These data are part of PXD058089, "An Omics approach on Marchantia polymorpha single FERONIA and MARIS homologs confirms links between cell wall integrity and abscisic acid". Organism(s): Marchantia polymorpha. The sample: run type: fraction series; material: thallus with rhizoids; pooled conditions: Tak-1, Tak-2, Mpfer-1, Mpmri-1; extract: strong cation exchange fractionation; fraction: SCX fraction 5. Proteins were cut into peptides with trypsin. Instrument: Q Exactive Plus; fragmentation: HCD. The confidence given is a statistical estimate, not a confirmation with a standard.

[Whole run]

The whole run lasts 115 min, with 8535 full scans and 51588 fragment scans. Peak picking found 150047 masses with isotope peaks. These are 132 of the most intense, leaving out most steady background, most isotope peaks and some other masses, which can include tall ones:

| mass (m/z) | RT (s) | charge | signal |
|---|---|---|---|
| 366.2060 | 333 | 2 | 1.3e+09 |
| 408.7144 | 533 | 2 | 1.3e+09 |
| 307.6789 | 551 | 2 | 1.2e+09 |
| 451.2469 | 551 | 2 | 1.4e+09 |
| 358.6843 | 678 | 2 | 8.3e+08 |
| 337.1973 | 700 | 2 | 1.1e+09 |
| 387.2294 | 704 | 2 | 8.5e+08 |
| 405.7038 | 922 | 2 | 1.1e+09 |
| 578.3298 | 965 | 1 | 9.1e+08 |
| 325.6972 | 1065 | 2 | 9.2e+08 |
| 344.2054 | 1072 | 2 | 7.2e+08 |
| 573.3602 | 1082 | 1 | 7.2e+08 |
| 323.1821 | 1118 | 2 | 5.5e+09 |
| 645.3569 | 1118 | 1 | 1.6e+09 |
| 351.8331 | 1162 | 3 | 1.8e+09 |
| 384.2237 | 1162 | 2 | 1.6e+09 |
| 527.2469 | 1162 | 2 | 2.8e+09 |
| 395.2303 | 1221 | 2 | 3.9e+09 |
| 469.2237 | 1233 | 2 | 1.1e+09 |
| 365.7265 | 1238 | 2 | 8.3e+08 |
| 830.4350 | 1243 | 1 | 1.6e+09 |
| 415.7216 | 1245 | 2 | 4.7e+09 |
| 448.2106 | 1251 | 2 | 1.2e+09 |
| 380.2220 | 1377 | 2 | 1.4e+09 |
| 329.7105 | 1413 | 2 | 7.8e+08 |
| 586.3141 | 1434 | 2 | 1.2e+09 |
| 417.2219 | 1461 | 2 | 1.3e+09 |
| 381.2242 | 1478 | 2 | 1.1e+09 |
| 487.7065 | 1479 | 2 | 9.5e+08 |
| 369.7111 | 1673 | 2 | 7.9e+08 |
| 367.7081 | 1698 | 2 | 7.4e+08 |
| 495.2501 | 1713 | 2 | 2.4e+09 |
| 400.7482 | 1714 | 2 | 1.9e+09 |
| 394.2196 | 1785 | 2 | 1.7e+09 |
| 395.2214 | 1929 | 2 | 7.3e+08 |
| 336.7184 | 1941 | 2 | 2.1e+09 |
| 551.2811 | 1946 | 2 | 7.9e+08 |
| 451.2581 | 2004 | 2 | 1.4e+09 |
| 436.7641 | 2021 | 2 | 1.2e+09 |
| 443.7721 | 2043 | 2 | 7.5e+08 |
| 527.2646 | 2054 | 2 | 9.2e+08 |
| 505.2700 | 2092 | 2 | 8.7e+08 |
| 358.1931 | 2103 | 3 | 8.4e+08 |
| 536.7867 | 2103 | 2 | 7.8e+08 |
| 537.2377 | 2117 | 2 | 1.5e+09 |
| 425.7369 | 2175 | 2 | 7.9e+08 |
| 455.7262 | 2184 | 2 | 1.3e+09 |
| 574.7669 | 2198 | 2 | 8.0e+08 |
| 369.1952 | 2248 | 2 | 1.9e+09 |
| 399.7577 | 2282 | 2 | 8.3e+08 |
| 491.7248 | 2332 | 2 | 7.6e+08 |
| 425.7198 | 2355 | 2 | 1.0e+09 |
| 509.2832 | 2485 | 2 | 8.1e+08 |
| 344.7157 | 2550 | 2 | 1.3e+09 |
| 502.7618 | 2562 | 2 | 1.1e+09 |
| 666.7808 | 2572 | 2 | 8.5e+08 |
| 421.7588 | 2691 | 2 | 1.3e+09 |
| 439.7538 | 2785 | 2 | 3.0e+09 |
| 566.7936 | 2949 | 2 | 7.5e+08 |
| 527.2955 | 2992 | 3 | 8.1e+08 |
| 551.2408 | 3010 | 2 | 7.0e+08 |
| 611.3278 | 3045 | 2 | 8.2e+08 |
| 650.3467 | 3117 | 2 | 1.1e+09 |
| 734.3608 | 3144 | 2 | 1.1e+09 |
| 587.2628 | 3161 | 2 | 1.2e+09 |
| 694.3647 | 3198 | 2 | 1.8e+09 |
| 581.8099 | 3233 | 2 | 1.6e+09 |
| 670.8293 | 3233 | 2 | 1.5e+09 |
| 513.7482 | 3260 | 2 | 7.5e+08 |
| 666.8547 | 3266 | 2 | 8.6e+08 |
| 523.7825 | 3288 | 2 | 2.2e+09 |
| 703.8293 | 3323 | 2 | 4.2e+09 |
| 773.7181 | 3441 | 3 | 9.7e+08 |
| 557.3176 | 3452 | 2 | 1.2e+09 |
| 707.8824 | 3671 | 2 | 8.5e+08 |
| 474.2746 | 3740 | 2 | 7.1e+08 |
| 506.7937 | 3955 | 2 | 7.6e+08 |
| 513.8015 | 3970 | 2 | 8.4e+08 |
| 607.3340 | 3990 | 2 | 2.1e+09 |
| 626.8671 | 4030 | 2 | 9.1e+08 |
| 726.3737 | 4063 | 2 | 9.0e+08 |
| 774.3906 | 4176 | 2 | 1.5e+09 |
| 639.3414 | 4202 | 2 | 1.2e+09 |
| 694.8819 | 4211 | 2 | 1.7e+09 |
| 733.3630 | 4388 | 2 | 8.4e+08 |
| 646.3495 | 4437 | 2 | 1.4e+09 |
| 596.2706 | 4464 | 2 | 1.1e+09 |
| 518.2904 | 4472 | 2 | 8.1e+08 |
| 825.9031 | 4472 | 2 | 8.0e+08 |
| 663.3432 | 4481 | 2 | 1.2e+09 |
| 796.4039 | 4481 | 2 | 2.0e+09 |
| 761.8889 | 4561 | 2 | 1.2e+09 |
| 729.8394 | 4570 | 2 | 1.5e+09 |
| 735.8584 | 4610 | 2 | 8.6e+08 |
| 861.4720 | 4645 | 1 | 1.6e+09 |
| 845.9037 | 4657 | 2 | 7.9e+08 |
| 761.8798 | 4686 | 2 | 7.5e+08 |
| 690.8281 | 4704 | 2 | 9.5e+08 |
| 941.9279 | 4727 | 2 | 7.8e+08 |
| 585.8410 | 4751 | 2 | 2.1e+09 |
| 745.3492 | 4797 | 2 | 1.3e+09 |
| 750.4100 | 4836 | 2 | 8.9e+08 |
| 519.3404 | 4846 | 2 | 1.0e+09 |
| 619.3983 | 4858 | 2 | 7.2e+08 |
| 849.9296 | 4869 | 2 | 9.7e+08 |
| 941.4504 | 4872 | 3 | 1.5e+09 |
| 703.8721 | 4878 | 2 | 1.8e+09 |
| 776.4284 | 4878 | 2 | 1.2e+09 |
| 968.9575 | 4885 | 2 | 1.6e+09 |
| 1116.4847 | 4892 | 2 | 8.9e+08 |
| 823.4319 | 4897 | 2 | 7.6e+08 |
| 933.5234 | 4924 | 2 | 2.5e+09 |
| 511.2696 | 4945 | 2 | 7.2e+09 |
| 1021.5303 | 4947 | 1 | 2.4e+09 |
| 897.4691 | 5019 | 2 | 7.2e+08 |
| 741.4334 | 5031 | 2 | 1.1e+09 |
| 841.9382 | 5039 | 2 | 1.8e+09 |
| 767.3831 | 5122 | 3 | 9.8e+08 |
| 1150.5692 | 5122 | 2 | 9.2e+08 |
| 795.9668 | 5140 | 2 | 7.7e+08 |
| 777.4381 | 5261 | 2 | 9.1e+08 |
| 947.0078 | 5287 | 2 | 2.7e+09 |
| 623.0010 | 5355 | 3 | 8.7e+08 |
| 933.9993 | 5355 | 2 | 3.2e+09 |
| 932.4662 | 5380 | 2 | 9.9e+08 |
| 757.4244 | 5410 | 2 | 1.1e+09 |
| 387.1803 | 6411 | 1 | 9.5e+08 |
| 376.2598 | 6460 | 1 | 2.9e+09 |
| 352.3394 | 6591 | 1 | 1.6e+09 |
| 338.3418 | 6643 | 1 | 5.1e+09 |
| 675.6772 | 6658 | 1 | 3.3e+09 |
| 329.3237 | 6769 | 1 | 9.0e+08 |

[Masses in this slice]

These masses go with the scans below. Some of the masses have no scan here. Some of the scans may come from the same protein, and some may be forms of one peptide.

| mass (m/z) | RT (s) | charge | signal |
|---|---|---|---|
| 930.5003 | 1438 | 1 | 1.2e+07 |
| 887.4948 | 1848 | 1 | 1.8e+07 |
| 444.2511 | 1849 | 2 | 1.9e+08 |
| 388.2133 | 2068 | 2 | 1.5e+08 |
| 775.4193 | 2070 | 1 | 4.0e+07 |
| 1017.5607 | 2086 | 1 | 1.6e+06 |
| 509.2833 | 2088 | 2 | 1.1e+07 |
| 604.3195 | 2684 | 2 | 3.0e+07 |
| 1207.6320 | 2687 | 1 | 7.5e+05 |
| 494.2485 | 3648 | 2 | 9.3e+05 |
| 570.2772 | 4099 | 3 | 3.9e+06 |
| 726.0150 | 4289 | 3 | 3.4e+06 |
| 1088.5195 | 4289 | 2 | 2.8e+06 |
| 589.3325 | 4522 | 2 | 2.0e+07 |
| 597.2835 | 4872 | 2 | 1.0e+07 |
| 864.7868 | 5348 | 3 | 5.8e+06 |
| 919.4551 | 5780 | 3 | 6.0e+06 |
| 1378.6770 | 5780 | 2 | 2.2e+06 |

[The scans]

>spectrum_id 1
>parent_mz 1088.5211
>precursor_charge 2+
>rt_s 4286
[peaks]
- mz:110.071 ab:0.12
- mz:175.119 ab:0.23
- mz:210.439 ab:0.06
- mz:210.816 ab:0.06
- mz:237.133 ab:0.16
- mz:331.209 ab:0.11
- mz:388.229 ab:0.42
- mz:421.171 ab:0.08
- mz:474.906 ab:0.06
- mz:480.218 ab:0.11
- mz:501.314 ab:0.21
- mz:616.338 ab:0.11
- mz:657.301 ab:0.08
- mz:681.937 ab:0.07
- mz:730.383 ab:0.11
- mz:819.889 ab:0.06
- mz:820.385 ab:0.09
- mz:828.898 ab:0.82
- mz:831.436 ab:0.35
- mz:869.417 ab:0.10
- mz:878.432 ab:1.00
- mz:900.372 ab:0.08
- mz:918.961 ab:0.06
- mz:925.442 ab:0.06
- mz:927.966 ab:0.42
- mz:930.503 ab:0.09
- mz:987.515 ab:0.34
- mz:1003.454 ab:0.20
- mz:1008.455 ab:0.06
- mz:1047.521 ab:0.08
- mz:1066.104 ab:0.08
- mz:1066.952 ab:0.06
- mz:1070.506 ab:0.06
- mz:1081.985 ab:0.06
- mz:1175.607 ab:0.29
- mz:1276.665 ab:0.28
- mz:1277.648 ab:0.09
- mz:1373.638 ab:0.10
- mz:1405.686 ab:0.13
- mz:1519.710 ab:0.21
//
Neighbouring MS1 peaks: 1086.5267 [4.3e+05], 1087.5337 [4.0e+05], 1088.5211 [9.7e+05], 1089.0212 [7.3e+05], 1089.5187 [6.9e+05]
Proposed peptides:
* AVC[+47.9847]VVHNETSTGVTNDIGGVR (confidence 90%)
Source protein: alanine--glyoxylate transaminase (Mp_1g21010, A0AAF6ASH8)
Interpreted peaks:
y1 +R	175.119
y3 +GV	331.209
y4 +G	388.229
y5 +I	501.314
y6 +D	616.338
y7 +N	730.383
y8 +T	831.436
y9 +V	930.503
y10 +G	987.515
y12 +ST	1175.607
y13 +T	1276.665
y14 +E	1405.686
y15 +N	1519.710
y16(2+) +H	828.898
y17(2+) +V	878.432
y18(2+) +V	927.966
y19(2+) +C[+47.9847]	1003.454
b4	421.171
b6 +VH	657.301
b8 +NE	900.372
y16-H2O(2+)	819.889
y16-NH3(2+)	820.385
y17-H2O(2+)	869.417
y18-H2O(2+)	918.961
internal VH	237.133
internal VHNE	480.218
imm. H	110.071

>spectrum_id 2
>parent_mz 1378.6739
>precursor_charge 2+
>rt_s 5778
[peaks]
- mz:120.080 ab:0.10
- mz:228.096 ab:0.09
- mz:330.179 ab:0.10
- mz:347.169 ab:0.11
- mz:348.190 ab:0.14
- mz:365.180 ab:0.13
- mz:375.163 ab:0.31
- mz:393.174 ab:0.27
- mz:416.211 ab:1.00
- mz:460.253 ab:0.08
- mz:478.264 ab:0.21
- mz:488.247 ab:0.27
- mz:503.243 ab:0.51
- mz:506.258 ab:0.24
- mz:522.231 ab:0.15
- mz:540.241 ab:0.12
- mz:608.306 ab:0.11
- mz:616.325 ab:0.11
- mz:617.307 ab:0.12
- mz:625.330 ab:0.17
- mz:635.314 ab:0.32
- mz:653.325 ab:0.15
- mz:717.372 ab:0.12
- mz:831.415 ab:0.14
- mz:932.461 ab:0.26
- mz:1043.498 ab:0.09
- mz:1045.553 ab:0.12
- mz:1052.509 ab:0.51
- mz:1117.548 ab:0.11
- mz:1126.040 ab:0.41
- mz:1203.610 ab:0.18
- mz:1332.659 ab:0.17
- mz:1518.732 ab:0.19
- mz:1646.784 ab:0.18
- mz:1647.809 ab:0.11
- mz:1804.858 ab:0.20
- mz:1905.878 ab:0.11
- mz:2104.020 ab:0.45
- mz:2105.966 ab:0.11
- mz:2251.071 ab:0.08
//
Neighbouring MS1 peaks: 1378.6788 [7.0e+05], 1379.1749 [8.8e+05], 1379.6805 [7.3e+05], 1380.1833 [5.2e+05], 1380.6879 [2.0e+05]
Proposed peptides:
* GTSFIFPTTGTGAWESALTNTLSPGDK (confidence 99%)
Source protein: alanine--glyoxylate transaminase (Mp_1g21010, A0AAF6ASH8)
Interpreted peaks:
y4	416.211
y5 +S	503.243
y6 +L	616.325
y7 +T	717.372
y8 +N	831.415
y9 +T	932.461
y10 +L	1045.553
y12 +SA	1203.610
y13 +E	1332.659
y14 +W	1518.732
y16 +GA	1646.784
y18 +GT	1804.858
y21 +PTT	2104.020
y21(2+)	1052.509
y22 +F	2251.071
y22(2+)	1126.040
b4	393.174
b5 +I	506.258
b6 +F	653.325
y21-H2O(2+)	1043.498
b3-H2O	228.096
b4-H2O	375.163
b5-H2O	488.247
b6-H2O	635.314
a4	365.180
a5	478.264
a6	625.330
internal SFI-H2O	330.179
internal SFI	348.190
imm. F	120.080

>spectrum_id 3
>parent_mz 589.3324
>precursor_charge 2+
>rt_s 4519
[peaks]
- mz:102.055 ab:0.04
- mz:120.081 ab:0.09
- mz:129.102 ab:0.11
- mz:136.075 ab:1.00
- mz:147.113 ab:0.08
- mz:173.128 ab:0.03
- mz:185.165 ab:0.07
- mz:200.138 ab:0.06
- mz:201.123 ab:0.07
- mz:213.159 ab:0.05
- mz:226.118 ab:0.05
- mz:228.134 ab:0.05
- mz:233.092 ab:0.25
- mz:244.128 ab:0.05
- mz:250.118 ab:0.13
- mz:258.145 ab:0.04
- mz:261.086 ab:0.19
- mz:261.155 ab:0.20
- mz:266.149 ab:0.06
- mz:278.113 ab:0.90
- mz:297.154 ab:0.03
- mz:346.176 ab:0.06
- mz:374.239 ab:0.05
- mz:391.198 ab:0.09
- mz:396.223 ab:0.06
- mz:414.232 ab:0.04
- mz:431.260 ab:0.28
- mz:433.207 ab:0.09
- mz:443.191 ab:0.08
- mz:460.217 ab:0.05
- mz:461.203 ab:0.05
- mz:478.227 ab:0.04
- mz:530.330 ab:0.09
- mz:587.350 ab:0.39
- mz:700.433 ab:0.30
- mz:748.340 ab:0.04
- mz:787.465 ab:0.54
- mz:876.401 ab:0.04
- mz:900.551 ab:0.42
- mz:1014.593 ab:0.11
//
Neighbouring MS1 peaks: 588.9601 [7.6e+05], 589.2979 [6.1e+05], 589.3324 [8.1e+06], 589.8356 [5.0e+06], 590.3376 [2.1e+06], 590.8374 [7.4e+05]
Proposed peptides:
* YNLSLGVGLNK (confidence 99%)
Source protein: alanine--glyoxylate transaminase (Mp_1g21010, A0AAF6ASH8)
Interpreted peaks:
y1 +K	147.113
y2 +N	261.155
y3 +L	374.239
y4 +G	431.260
y5 +V	530.330
y6 +G	587.350
y7 +L	700.433
y8 +S	787.465
y9 +L	900.551
y10 +N	1014.593
b2 +YN	278.113
b3 +L	391.198
b4 +S	478.227
y1-H2O	129.102
y2-NH3	244.128
y4-NH3	414.232
b2-NH3	261.086
b4-H2O	460.217
b4-NH3	461.203
a2	250.118
internal LS-CO	173.128
internal NL-CO	200.138
internal LS	201.123
internal NL	228.134
internal SLG	258.145
imm. Y	136.075

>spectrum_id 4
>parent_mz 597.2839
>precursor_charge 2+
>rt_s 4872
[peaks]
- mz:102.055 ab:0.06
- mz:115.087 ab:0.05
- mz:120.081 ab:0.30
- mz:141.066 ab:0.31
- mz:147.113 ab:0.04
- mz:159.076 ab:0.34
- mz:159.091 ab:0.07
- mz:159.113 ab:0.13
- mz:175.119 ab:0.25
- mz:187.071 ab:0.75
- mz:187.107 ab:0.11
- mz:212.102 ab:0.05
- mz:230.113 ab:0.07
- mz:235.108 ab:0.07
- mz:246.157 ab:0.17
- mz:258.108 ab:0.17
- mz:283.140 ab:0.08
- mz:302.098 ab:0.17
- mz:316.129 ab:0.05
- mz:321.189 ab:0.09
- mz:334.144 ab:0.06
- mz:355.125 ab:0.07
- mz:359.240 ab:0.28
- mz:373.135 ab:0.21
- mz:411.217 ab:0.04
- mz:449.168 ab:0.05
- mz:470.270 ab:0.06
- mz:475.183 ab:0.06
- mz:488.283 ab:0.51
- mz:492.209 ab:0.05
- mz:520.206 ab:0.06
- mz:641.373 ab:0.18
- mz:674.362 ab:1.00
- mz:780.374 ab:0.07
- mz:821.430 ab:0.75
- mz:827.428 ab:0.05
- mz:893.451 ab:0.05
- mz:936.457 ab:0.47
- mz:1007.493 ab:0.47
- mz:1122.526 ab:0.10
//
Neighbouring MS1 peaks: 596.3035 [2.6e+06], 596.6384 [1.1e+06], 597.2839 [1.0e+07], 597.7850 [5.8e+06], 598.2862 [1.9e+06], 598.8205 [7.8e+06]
Proposed peptides:
* ADADFWELAR (confidence 99%)
Source protein: Phthiocerol/phthiodiolone dimycocerosyl transferase C-terminal domain-containing protein (AXG93_1080s1000, A0A176W3S9)
Interpreted peaks:
y1 +R	175.119
y2 +A	246.157
y3 +L	359.240
y4 +E	488.283
y5 +W	674.362
y6 +F	821.430
y6(2+)	411.217
y7 +D	936.457
y8 +A	1007.493
y9 +D	1122.526
b2 +AD	187.071
b3 +A	258.108
b4 +D	373.135
b5 +F	520.206
y4-H2O	470.270
b4-H2O	355.125
a2	159.076
a3	230.113
a5	492.209
internal DAD	302.098
internal WE	316.129
internal DADF	449.168
imm. E	102.055
imm. F	120.081
imm. W	159.091

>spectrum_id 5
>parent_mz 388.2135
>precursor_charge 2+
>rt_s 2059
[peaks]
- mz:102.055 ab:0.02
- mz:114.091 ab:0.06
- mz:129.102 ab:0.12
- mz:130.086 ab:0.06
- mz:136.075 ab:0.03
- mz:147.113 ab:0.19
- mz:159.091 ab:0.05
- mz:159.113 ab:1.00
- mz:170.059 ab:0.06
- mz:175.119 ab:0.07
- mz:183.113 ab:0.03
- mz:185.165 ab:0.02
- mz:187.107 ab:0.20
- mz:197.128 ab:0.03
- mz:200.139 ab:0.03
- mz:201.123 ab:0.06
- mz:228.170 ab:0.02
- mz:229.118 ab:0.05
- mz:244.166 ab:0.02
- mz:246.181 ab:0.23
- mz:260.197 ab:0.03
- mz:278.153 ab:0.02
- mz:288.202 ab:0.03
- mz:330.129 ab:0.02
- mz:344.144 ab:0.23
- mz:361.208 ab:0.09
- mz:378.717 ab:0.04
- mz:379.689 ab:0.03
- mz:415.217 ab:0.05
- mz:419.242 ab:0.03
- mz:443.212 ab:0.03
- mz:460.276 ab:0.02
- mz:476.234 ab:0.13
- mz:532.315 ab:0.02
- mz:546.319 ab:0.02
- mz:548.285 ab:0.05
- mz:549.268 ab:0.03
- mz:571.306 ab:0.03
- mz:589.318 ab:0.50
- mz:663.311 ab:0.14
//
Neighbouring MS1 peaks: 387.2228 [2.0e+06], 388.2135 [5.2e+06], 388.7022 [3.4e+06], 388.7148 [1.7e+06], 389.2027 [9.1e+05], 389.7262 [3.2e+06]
Proposed peptides:
* SVIDDVK (confidence 99%)
Source protein: alanine--glyoxylate transaminase (Mp_1g21010, A0AAF6ASH8)
Interpreted peaks:
y1 +K	147.113
y2 +V	246.181
y3 +D	361.208
y4 +D	476.234
y5 +I	589.318
b2 +SV	187.107
b4 +ID	415.217
y1-H2O	129.102
y1-NH3	130.086
y2-H2O	228.170
y5-H2O	571.306
a2	159.113
internal ID-CO	201.123
internal ID	229.118
internal DDV	330.129
internal IDD	344.144
internal VIDD	443.212

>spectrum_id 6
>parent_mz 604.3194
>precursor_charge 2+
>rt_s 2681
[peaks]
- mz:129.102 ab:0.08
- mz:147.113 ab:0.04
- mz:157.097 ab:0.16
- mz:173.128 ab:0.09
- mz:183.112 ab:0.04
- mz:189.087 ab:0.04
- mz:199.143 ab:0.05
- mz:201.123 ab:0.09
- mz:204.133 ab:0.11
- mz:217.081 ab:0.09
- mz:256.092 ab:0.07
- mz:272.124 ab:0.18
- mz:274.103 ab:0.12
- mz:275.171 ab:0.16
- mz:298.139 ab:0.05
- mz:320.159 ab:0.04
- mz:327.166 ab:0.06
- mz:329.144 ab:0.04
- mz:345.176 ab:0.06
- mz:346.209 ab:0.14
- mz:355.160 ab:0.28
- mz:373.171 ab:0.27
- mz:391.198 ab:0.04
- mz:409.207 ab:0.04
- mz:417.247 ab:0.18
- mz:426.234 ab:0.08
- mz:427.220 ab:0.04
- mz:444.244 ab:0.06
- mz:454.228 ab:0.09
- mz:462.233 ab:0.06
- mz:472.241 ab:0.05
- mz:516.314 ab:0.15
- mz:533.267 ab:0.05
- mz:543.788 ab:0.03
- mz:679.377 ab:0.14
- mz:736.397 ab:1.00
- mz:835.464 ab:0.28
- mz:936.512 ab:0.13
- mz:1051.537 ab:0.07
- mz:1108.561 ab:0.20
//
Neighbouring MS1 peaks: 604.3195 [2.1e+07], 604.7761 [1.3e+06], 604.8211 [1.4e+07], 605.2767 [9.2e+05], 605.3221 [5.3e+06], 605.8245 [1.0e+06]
Proposed peptides:
* VGDTVGYVAAAGK (confidence 99%)
Source protein: Phthiocerol/phthiodiolone dimycocerosyl transferase C-terminal domain-containing protein (AXG93_1080s1000, A0A176W3S9)
Interpreted peaks:
y1 +K	147.113
y2 +G	204.133
y3 +A	275.171
y4 +A	346.209
y5 +A	417.247
y6 +V	516.314
y7 +Y	679.377
y8 +G	736.397
y9 +V	835.464
y10 +T	936.512
y11 +D	1051.537
y12 +G	1108.561
b2 +VG	157.097
b3 +D	272.124
b4 +T	373.171
b5 +V	472.241
b4-H2O	355.160
b5-H2O	454.228
a2	129.102
a4	345.176
a5	444.244
internal TV-CO	173.128
internal TV-H2O	183.112
internal DT-CO	189.087
internal TV	201.123
internal DT	217.081
internal GDT-H2O	256.092
internal GDT	274.103
internal VGY	320.159
internal GYVA	391.198

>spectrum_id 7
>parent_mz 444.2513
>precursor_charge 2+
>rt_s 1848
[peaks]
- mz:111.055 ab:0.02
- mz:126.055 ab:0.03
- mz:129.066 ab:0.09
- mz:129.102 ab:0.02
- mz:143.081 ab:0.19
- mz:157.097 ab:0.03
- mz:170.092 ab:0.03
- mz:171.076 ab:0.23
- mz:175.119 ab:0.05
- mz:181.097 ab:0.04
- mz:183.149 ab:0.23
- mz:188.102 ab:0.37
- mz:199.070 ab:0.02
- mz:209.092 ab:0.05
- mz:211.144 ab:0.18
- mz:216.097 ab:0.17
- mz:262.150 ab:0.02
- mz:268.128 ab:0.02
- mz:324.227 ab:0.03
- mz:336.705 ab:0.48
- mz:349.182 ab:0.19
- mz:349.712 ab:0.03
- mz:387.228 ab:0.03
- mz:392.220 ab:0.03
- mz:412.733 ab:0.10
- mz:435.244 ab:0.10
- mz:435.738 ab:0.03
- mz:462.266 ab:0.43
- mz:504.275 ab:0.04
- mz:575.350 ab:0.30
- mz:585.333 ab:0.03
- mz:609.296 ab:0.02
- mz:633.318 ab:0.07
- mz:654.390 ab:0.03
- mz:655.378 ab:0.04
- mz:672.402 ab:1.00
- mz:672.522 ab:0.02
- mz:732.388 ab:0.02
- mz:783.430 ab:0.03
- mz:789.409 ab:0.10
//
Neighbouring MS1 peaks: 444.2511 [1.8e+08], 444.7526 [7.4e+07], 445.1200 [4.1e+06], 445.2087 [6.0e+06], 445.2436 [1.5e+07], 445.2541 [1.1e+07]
Proposed peptides:
* NTPLISSR (confidence 99%)
Source protein: alanine--glyoxylate transaminase (Mp_1g21010, A0AAF6ASH8)
Interpreted peaks:
y1 +R	175.119
y2 +S	262.150
y3 +S	349.182
y4 +I	462.266
y5 +L	575.350
y6 +P	672.402
y6(2+)	336.705
y7(2+) +T	387.228
b2 +NT	216.097
y6-H2O	654.390
y6-NH3	655.378
b2-NH3	199.070
a2	188.102
precursor-H2O(2+)	435.244
precursor-NH3(2+)	435.738
internal PL-CO	183.149
internal PL	211.144
internal PLI	324.227

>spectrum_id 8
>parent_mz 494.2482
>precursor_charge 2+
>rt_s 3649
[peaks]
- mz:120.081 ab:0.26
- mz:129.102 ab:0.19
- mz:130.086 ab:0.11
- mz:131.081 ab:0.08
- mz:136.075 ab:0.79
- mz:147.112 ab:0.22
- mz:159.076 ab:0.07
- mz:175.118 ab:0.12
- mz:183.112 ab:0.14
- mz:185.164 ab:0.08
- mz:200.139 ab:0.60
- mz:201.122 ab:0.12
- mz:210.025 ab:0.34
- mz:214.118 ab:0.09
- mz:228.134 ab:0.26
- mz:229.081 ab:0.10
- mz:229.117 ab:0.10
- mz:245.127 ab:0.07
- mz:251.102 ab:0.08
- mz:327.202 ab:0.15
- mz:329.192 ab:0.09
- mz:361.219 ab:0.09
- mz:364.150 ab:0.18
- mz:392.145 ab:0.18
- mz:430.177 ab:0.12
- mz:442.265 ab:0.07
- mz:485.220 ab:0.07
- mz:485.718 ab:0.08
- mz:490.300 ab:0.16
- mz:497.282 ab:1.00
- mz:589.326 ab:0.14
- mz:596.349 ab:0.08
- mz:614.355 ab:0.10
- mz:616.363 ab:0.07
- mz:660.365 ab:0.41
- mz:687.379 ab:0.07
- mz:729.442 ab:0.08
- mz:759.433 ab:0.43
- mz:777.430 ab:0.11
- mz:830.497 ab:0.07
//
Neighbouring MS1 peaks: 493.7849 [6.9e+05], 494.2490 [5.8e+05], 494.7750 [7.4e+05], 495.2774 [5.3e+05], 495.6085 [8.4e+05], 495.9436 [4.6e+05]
Proposed peptides:
* [+42.0106]-ADYVPAPGR (confidence 99%)
Source protein: alanine--glyoxylate transaminase (Mp_1g21010, A0AAF6ASH8)
Interpreted peaks:
y1 +R	175.118
y3 +PG	329.192
y5 +PA	497.282
y6 +V	596.349
b2 +[+42.0106]-AD	229.081
b3 +Y	392.145
a3	364.150
imm. Y	136.075

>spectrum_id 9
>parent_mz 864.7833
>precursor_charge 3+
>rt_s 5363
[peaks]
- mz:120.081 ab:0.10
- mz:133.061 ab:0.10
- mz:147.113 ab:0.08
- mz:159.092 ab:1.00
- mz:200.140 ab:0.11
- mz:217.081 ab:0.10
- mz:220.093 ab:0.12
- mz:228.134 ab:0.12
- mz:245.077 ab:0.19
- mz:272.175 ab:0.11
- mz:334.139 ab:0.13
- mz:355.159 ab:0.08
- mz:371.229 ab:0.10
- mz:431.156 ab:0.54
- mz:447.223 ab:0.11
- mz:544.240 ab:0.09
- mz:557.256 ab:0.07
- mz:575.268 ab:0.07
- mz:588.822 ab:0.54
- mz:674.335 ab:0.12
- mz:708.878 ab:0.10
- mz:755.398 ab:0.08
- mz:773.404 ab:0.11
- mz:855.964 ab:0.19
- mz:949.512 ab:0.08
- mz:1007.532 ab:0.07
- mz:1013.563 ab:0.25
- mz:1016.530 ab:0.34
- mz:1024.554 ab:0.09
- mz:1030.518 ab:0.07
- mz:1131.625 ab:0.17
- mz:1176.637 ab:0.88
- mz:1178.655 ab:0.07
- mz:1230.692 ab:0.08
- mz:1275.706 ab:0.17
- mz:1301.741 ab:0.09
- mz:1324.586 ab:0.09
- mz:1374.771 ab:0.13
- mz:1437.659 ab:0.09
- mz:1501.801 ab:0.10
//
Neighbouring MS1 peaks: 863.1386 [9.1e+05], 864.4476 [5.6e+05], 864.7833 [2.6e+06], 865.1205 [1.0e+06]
Proposed peptides:
* DEWISDTVTAVVVPPHIDSANVVK isolated at M+1 (confidence 90%)
Source protein: alanine--glyoxylate transaminase (Mp_1g21010, A0AAF6ASH8)
Interpreted peaks:
y1 +K	147.113
y11	1176.637
y11(2+)	588.822
y12 +V	1275.706
y13 +V	1374.771
y20(2+)	1024.554
b2 +DE	245.077
b3 +W	431.156
b4 +I	544.240
a2	217.081
internal VTAV	371.229
imm. W	159.092

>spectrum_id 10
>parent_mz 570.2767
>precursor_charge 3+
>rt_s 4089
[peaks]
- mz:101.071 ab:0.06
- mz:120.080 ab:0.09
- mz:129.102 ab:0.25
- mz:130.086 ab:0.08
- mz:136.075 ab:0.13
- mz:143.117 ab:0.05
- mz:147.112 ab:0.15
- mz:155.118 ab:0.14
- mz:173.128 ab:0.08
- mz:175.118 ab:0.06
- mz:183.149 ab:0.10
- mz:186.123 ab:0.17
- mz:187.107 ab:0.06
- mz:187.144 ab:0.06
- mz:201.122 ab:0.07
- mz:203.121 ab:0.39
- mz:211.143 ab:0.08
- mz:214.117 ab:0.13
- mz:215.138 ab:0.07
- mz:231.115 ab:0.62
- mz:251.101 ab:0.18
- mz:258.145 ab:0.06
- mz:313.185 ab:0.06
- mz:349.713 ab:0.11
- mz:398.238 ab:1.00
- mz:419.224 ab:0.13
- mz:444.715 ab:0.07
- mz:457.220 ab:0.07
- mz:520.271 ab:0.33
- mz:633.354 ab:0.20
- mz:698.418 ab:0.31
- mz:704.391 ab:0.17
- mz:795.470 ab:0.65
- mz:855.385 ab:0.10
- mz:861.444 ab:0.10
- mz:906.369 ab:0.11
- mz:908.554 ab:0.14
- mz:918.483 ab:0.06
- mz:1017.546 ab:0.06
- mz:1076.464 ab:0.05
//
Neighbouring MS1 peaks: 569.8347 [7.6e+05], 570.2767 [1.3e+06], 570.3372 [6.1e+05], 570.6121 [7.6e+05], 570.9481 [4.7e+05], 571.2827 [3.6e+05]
Proposed peptides:
* M[+15.9949]DDWKVDVALTGSQK (confidence 99%)
Source protein: alanine--glyoxylate transaminase (Mp_1g21010, A0AAF6ASH8)
Interpreted peaks:
y1 +K	147.112
y4 +GSQ	419.224
y5 +T	520.271
y6 +L	633.354
y7 +A	704.391
y9 +DV	918.483
y10 +V	1017.546
b7	906.369
b9 +VA	1076.464
y1-H2O	129.102
y1-NH3	130.086
y2-NH3	258.145
imm. Q	101.071

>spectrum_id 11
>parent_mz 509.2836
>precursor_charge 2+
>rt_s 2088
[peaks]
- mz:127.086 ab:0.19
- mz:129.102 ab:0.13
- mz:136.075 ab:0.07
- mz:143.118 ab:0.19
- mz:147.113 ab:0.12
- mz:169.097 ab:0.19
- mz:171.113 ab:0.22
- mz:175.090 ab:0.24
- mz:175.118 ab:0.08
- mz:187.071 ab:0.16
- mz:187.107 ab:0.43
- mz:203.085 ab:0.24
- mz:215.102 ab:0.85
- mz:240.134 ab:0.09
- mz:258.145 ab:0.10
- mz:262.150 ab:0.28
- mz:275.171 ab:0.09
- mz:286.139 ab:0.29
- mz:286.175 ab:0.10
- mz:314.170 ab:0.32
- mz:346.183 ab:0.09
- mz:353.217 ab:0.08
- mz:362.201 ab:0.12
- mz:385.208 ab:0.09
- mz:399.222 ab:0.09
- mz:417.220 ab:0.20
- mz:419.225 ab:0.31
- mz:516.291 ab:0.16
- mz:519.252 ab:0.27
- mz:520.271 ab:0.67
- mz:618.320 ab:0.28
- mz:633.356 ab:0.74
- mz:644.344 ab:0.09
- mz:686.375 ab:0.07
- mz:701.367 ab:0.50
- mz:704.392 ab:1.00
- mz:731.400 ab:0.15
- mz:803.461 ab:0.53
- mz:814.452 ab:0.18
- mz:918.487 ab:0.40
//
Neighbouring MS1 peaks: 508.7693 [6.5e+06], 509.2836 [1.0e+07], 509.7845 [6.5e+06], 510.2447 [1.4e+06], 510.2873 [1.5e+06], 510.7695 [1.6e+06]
Against scan 10, the neutral mass is about 691.26 Da lighter. Shared peaks include that scan's y1, y4, y5, y6, y7 and y9. Moved by the same mass: scan 10's b9 to 385.208 (b4 here).
Proposed peptides:
* VDVALTGSQK (confidence 99%)
Source protein: alanine--glyoxylate transaminase (Mp_1g21010, A0AAF6ASH8)
Interpreted peaks:
y1 +K	147.113
y2 +Q	275.171
y3 +S	362.201
y4 +G	419.225
y5 +T	520.271
y6 +L	633.356
y7 +A	704.392
y8 +V	803.461
y9 +D	918.487
b2 +VD	215.102
b3 +V	314.170
b4 +A	385.208
y1-H2O	129.102
y2-NH3	258.145
a2	187.107
a3	286.175
internal VA-CO	143.118
internal VA	171.113
internal DVA	286.139
internal DVAL	399.222

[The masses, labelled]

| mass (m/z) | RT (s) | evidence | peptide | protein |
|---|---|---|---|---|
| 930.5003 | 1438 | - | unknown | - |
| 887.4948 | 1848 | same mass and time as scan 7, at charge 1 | NTPLISSR | alanine--glyoxylate transaminase (A0AAF6ASH8) |
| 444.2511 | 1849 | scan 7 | NTPLISSR | alanine--glyoxylate transaminase (A0AAF6ASH8) |
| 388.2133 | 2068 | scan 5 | SVIDDVK | alanine--glyoxylate transaminase (A0AAF6ASH8) |
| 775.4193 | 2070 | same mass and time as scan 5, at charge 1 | SVIDDVK | alanine--glyoxylate transaminase (A0AAF6ASH8) |
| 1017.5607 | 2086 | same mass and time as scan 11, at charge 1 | VDVALTGSQK | alanine--glyoxylate transaminase (A0AAF6ASH8) |
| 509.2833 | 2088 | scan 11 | VDVALTGSQK | alanine--glyoxylate transaminase (A0AAF6ASH8) |
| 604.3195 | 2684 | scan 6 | VGDTVGYVAAAGK | Phthiocerol/phthiodiolone dimycocerosyl transferase C-terminal domain-containing protein (A0A176W3S9) |
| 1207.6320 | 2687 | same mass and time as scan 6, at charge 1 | VGDTVGYVAAAGK | Phthiocerol/phthiodiolone dimycocerosyl transferase C-terminal domain-containing protein (A0A176W3S9) |
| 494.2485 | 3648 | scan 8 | [+42.0106]-ADYVPAPGR | alanine--glyoxylate transaminase (A0AAF6ASH8) |
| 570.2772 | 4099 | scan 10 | M[+15.9949]DDWKVDVALTGSQK | alanine--glyoxylate transaminase (A0AAF6ASH8) |
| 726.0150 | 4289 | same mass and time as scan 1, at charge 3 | AVC[+47.9847]VVHNETSTGVTNDIGGVR | alanine--glyoxylate transaminase (A0AAF6ASH8) |
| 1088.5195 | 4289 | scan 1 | AVC[+47.9847]VVHNETSTGVTNDIGGVR | alanine--glyoxylate transaminase (A0AAF6ASH8) |
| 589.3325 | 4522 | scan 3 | YNLSLGVGLNK | alanine--glyoxylate transaminase (A0AAF6ASH8) |
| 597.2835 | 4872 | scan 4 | ADADFWELAR | Phthiocerol/phthiodiolone dimycocerosyl transferase C-terminal domain-containing protein (A0A176W3S9) |
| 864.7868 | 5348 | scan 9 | DEWISDTVTAVVVPPHIDSANVVK isolated at M+1 | alanine--glyoxylate transaminase (A0AAF6ASH8) |
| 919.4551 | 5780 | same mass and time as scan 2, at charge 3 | GTSFIFPTTGTGAWESALTNTLSPGDK | alanine--glyoxylate transaminase (A0AAF6ASH8) |
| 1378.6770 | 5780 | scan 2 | GTSFIFPTTGTGAWESALTNTLSPGDK | alanine--glyoxylate transaminase (A0AAF6ASH8) |

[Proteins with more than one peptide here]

- Scans 1, 2, 3, 5, 7, 8, 9, 10 and 11: 9 peptides of alanine--glyoxylate transaminase (Mp_1g21010, A0AAF6ASH8). These scans cover residues 2-10, 47-53, 61-87, 141-161, 188-202, 302-325, 331-341 and 394-401 of its 402 residues.
- Scans 4 and 6: 2 peptides of Phthiocerol/phthiodiolone dimycocerosyl transferase C-terminal domain-containing protein (AXG93_1080s1000, A0A176W3S9). These scans cover residues 215-227 and 334-343 of its 469 residues.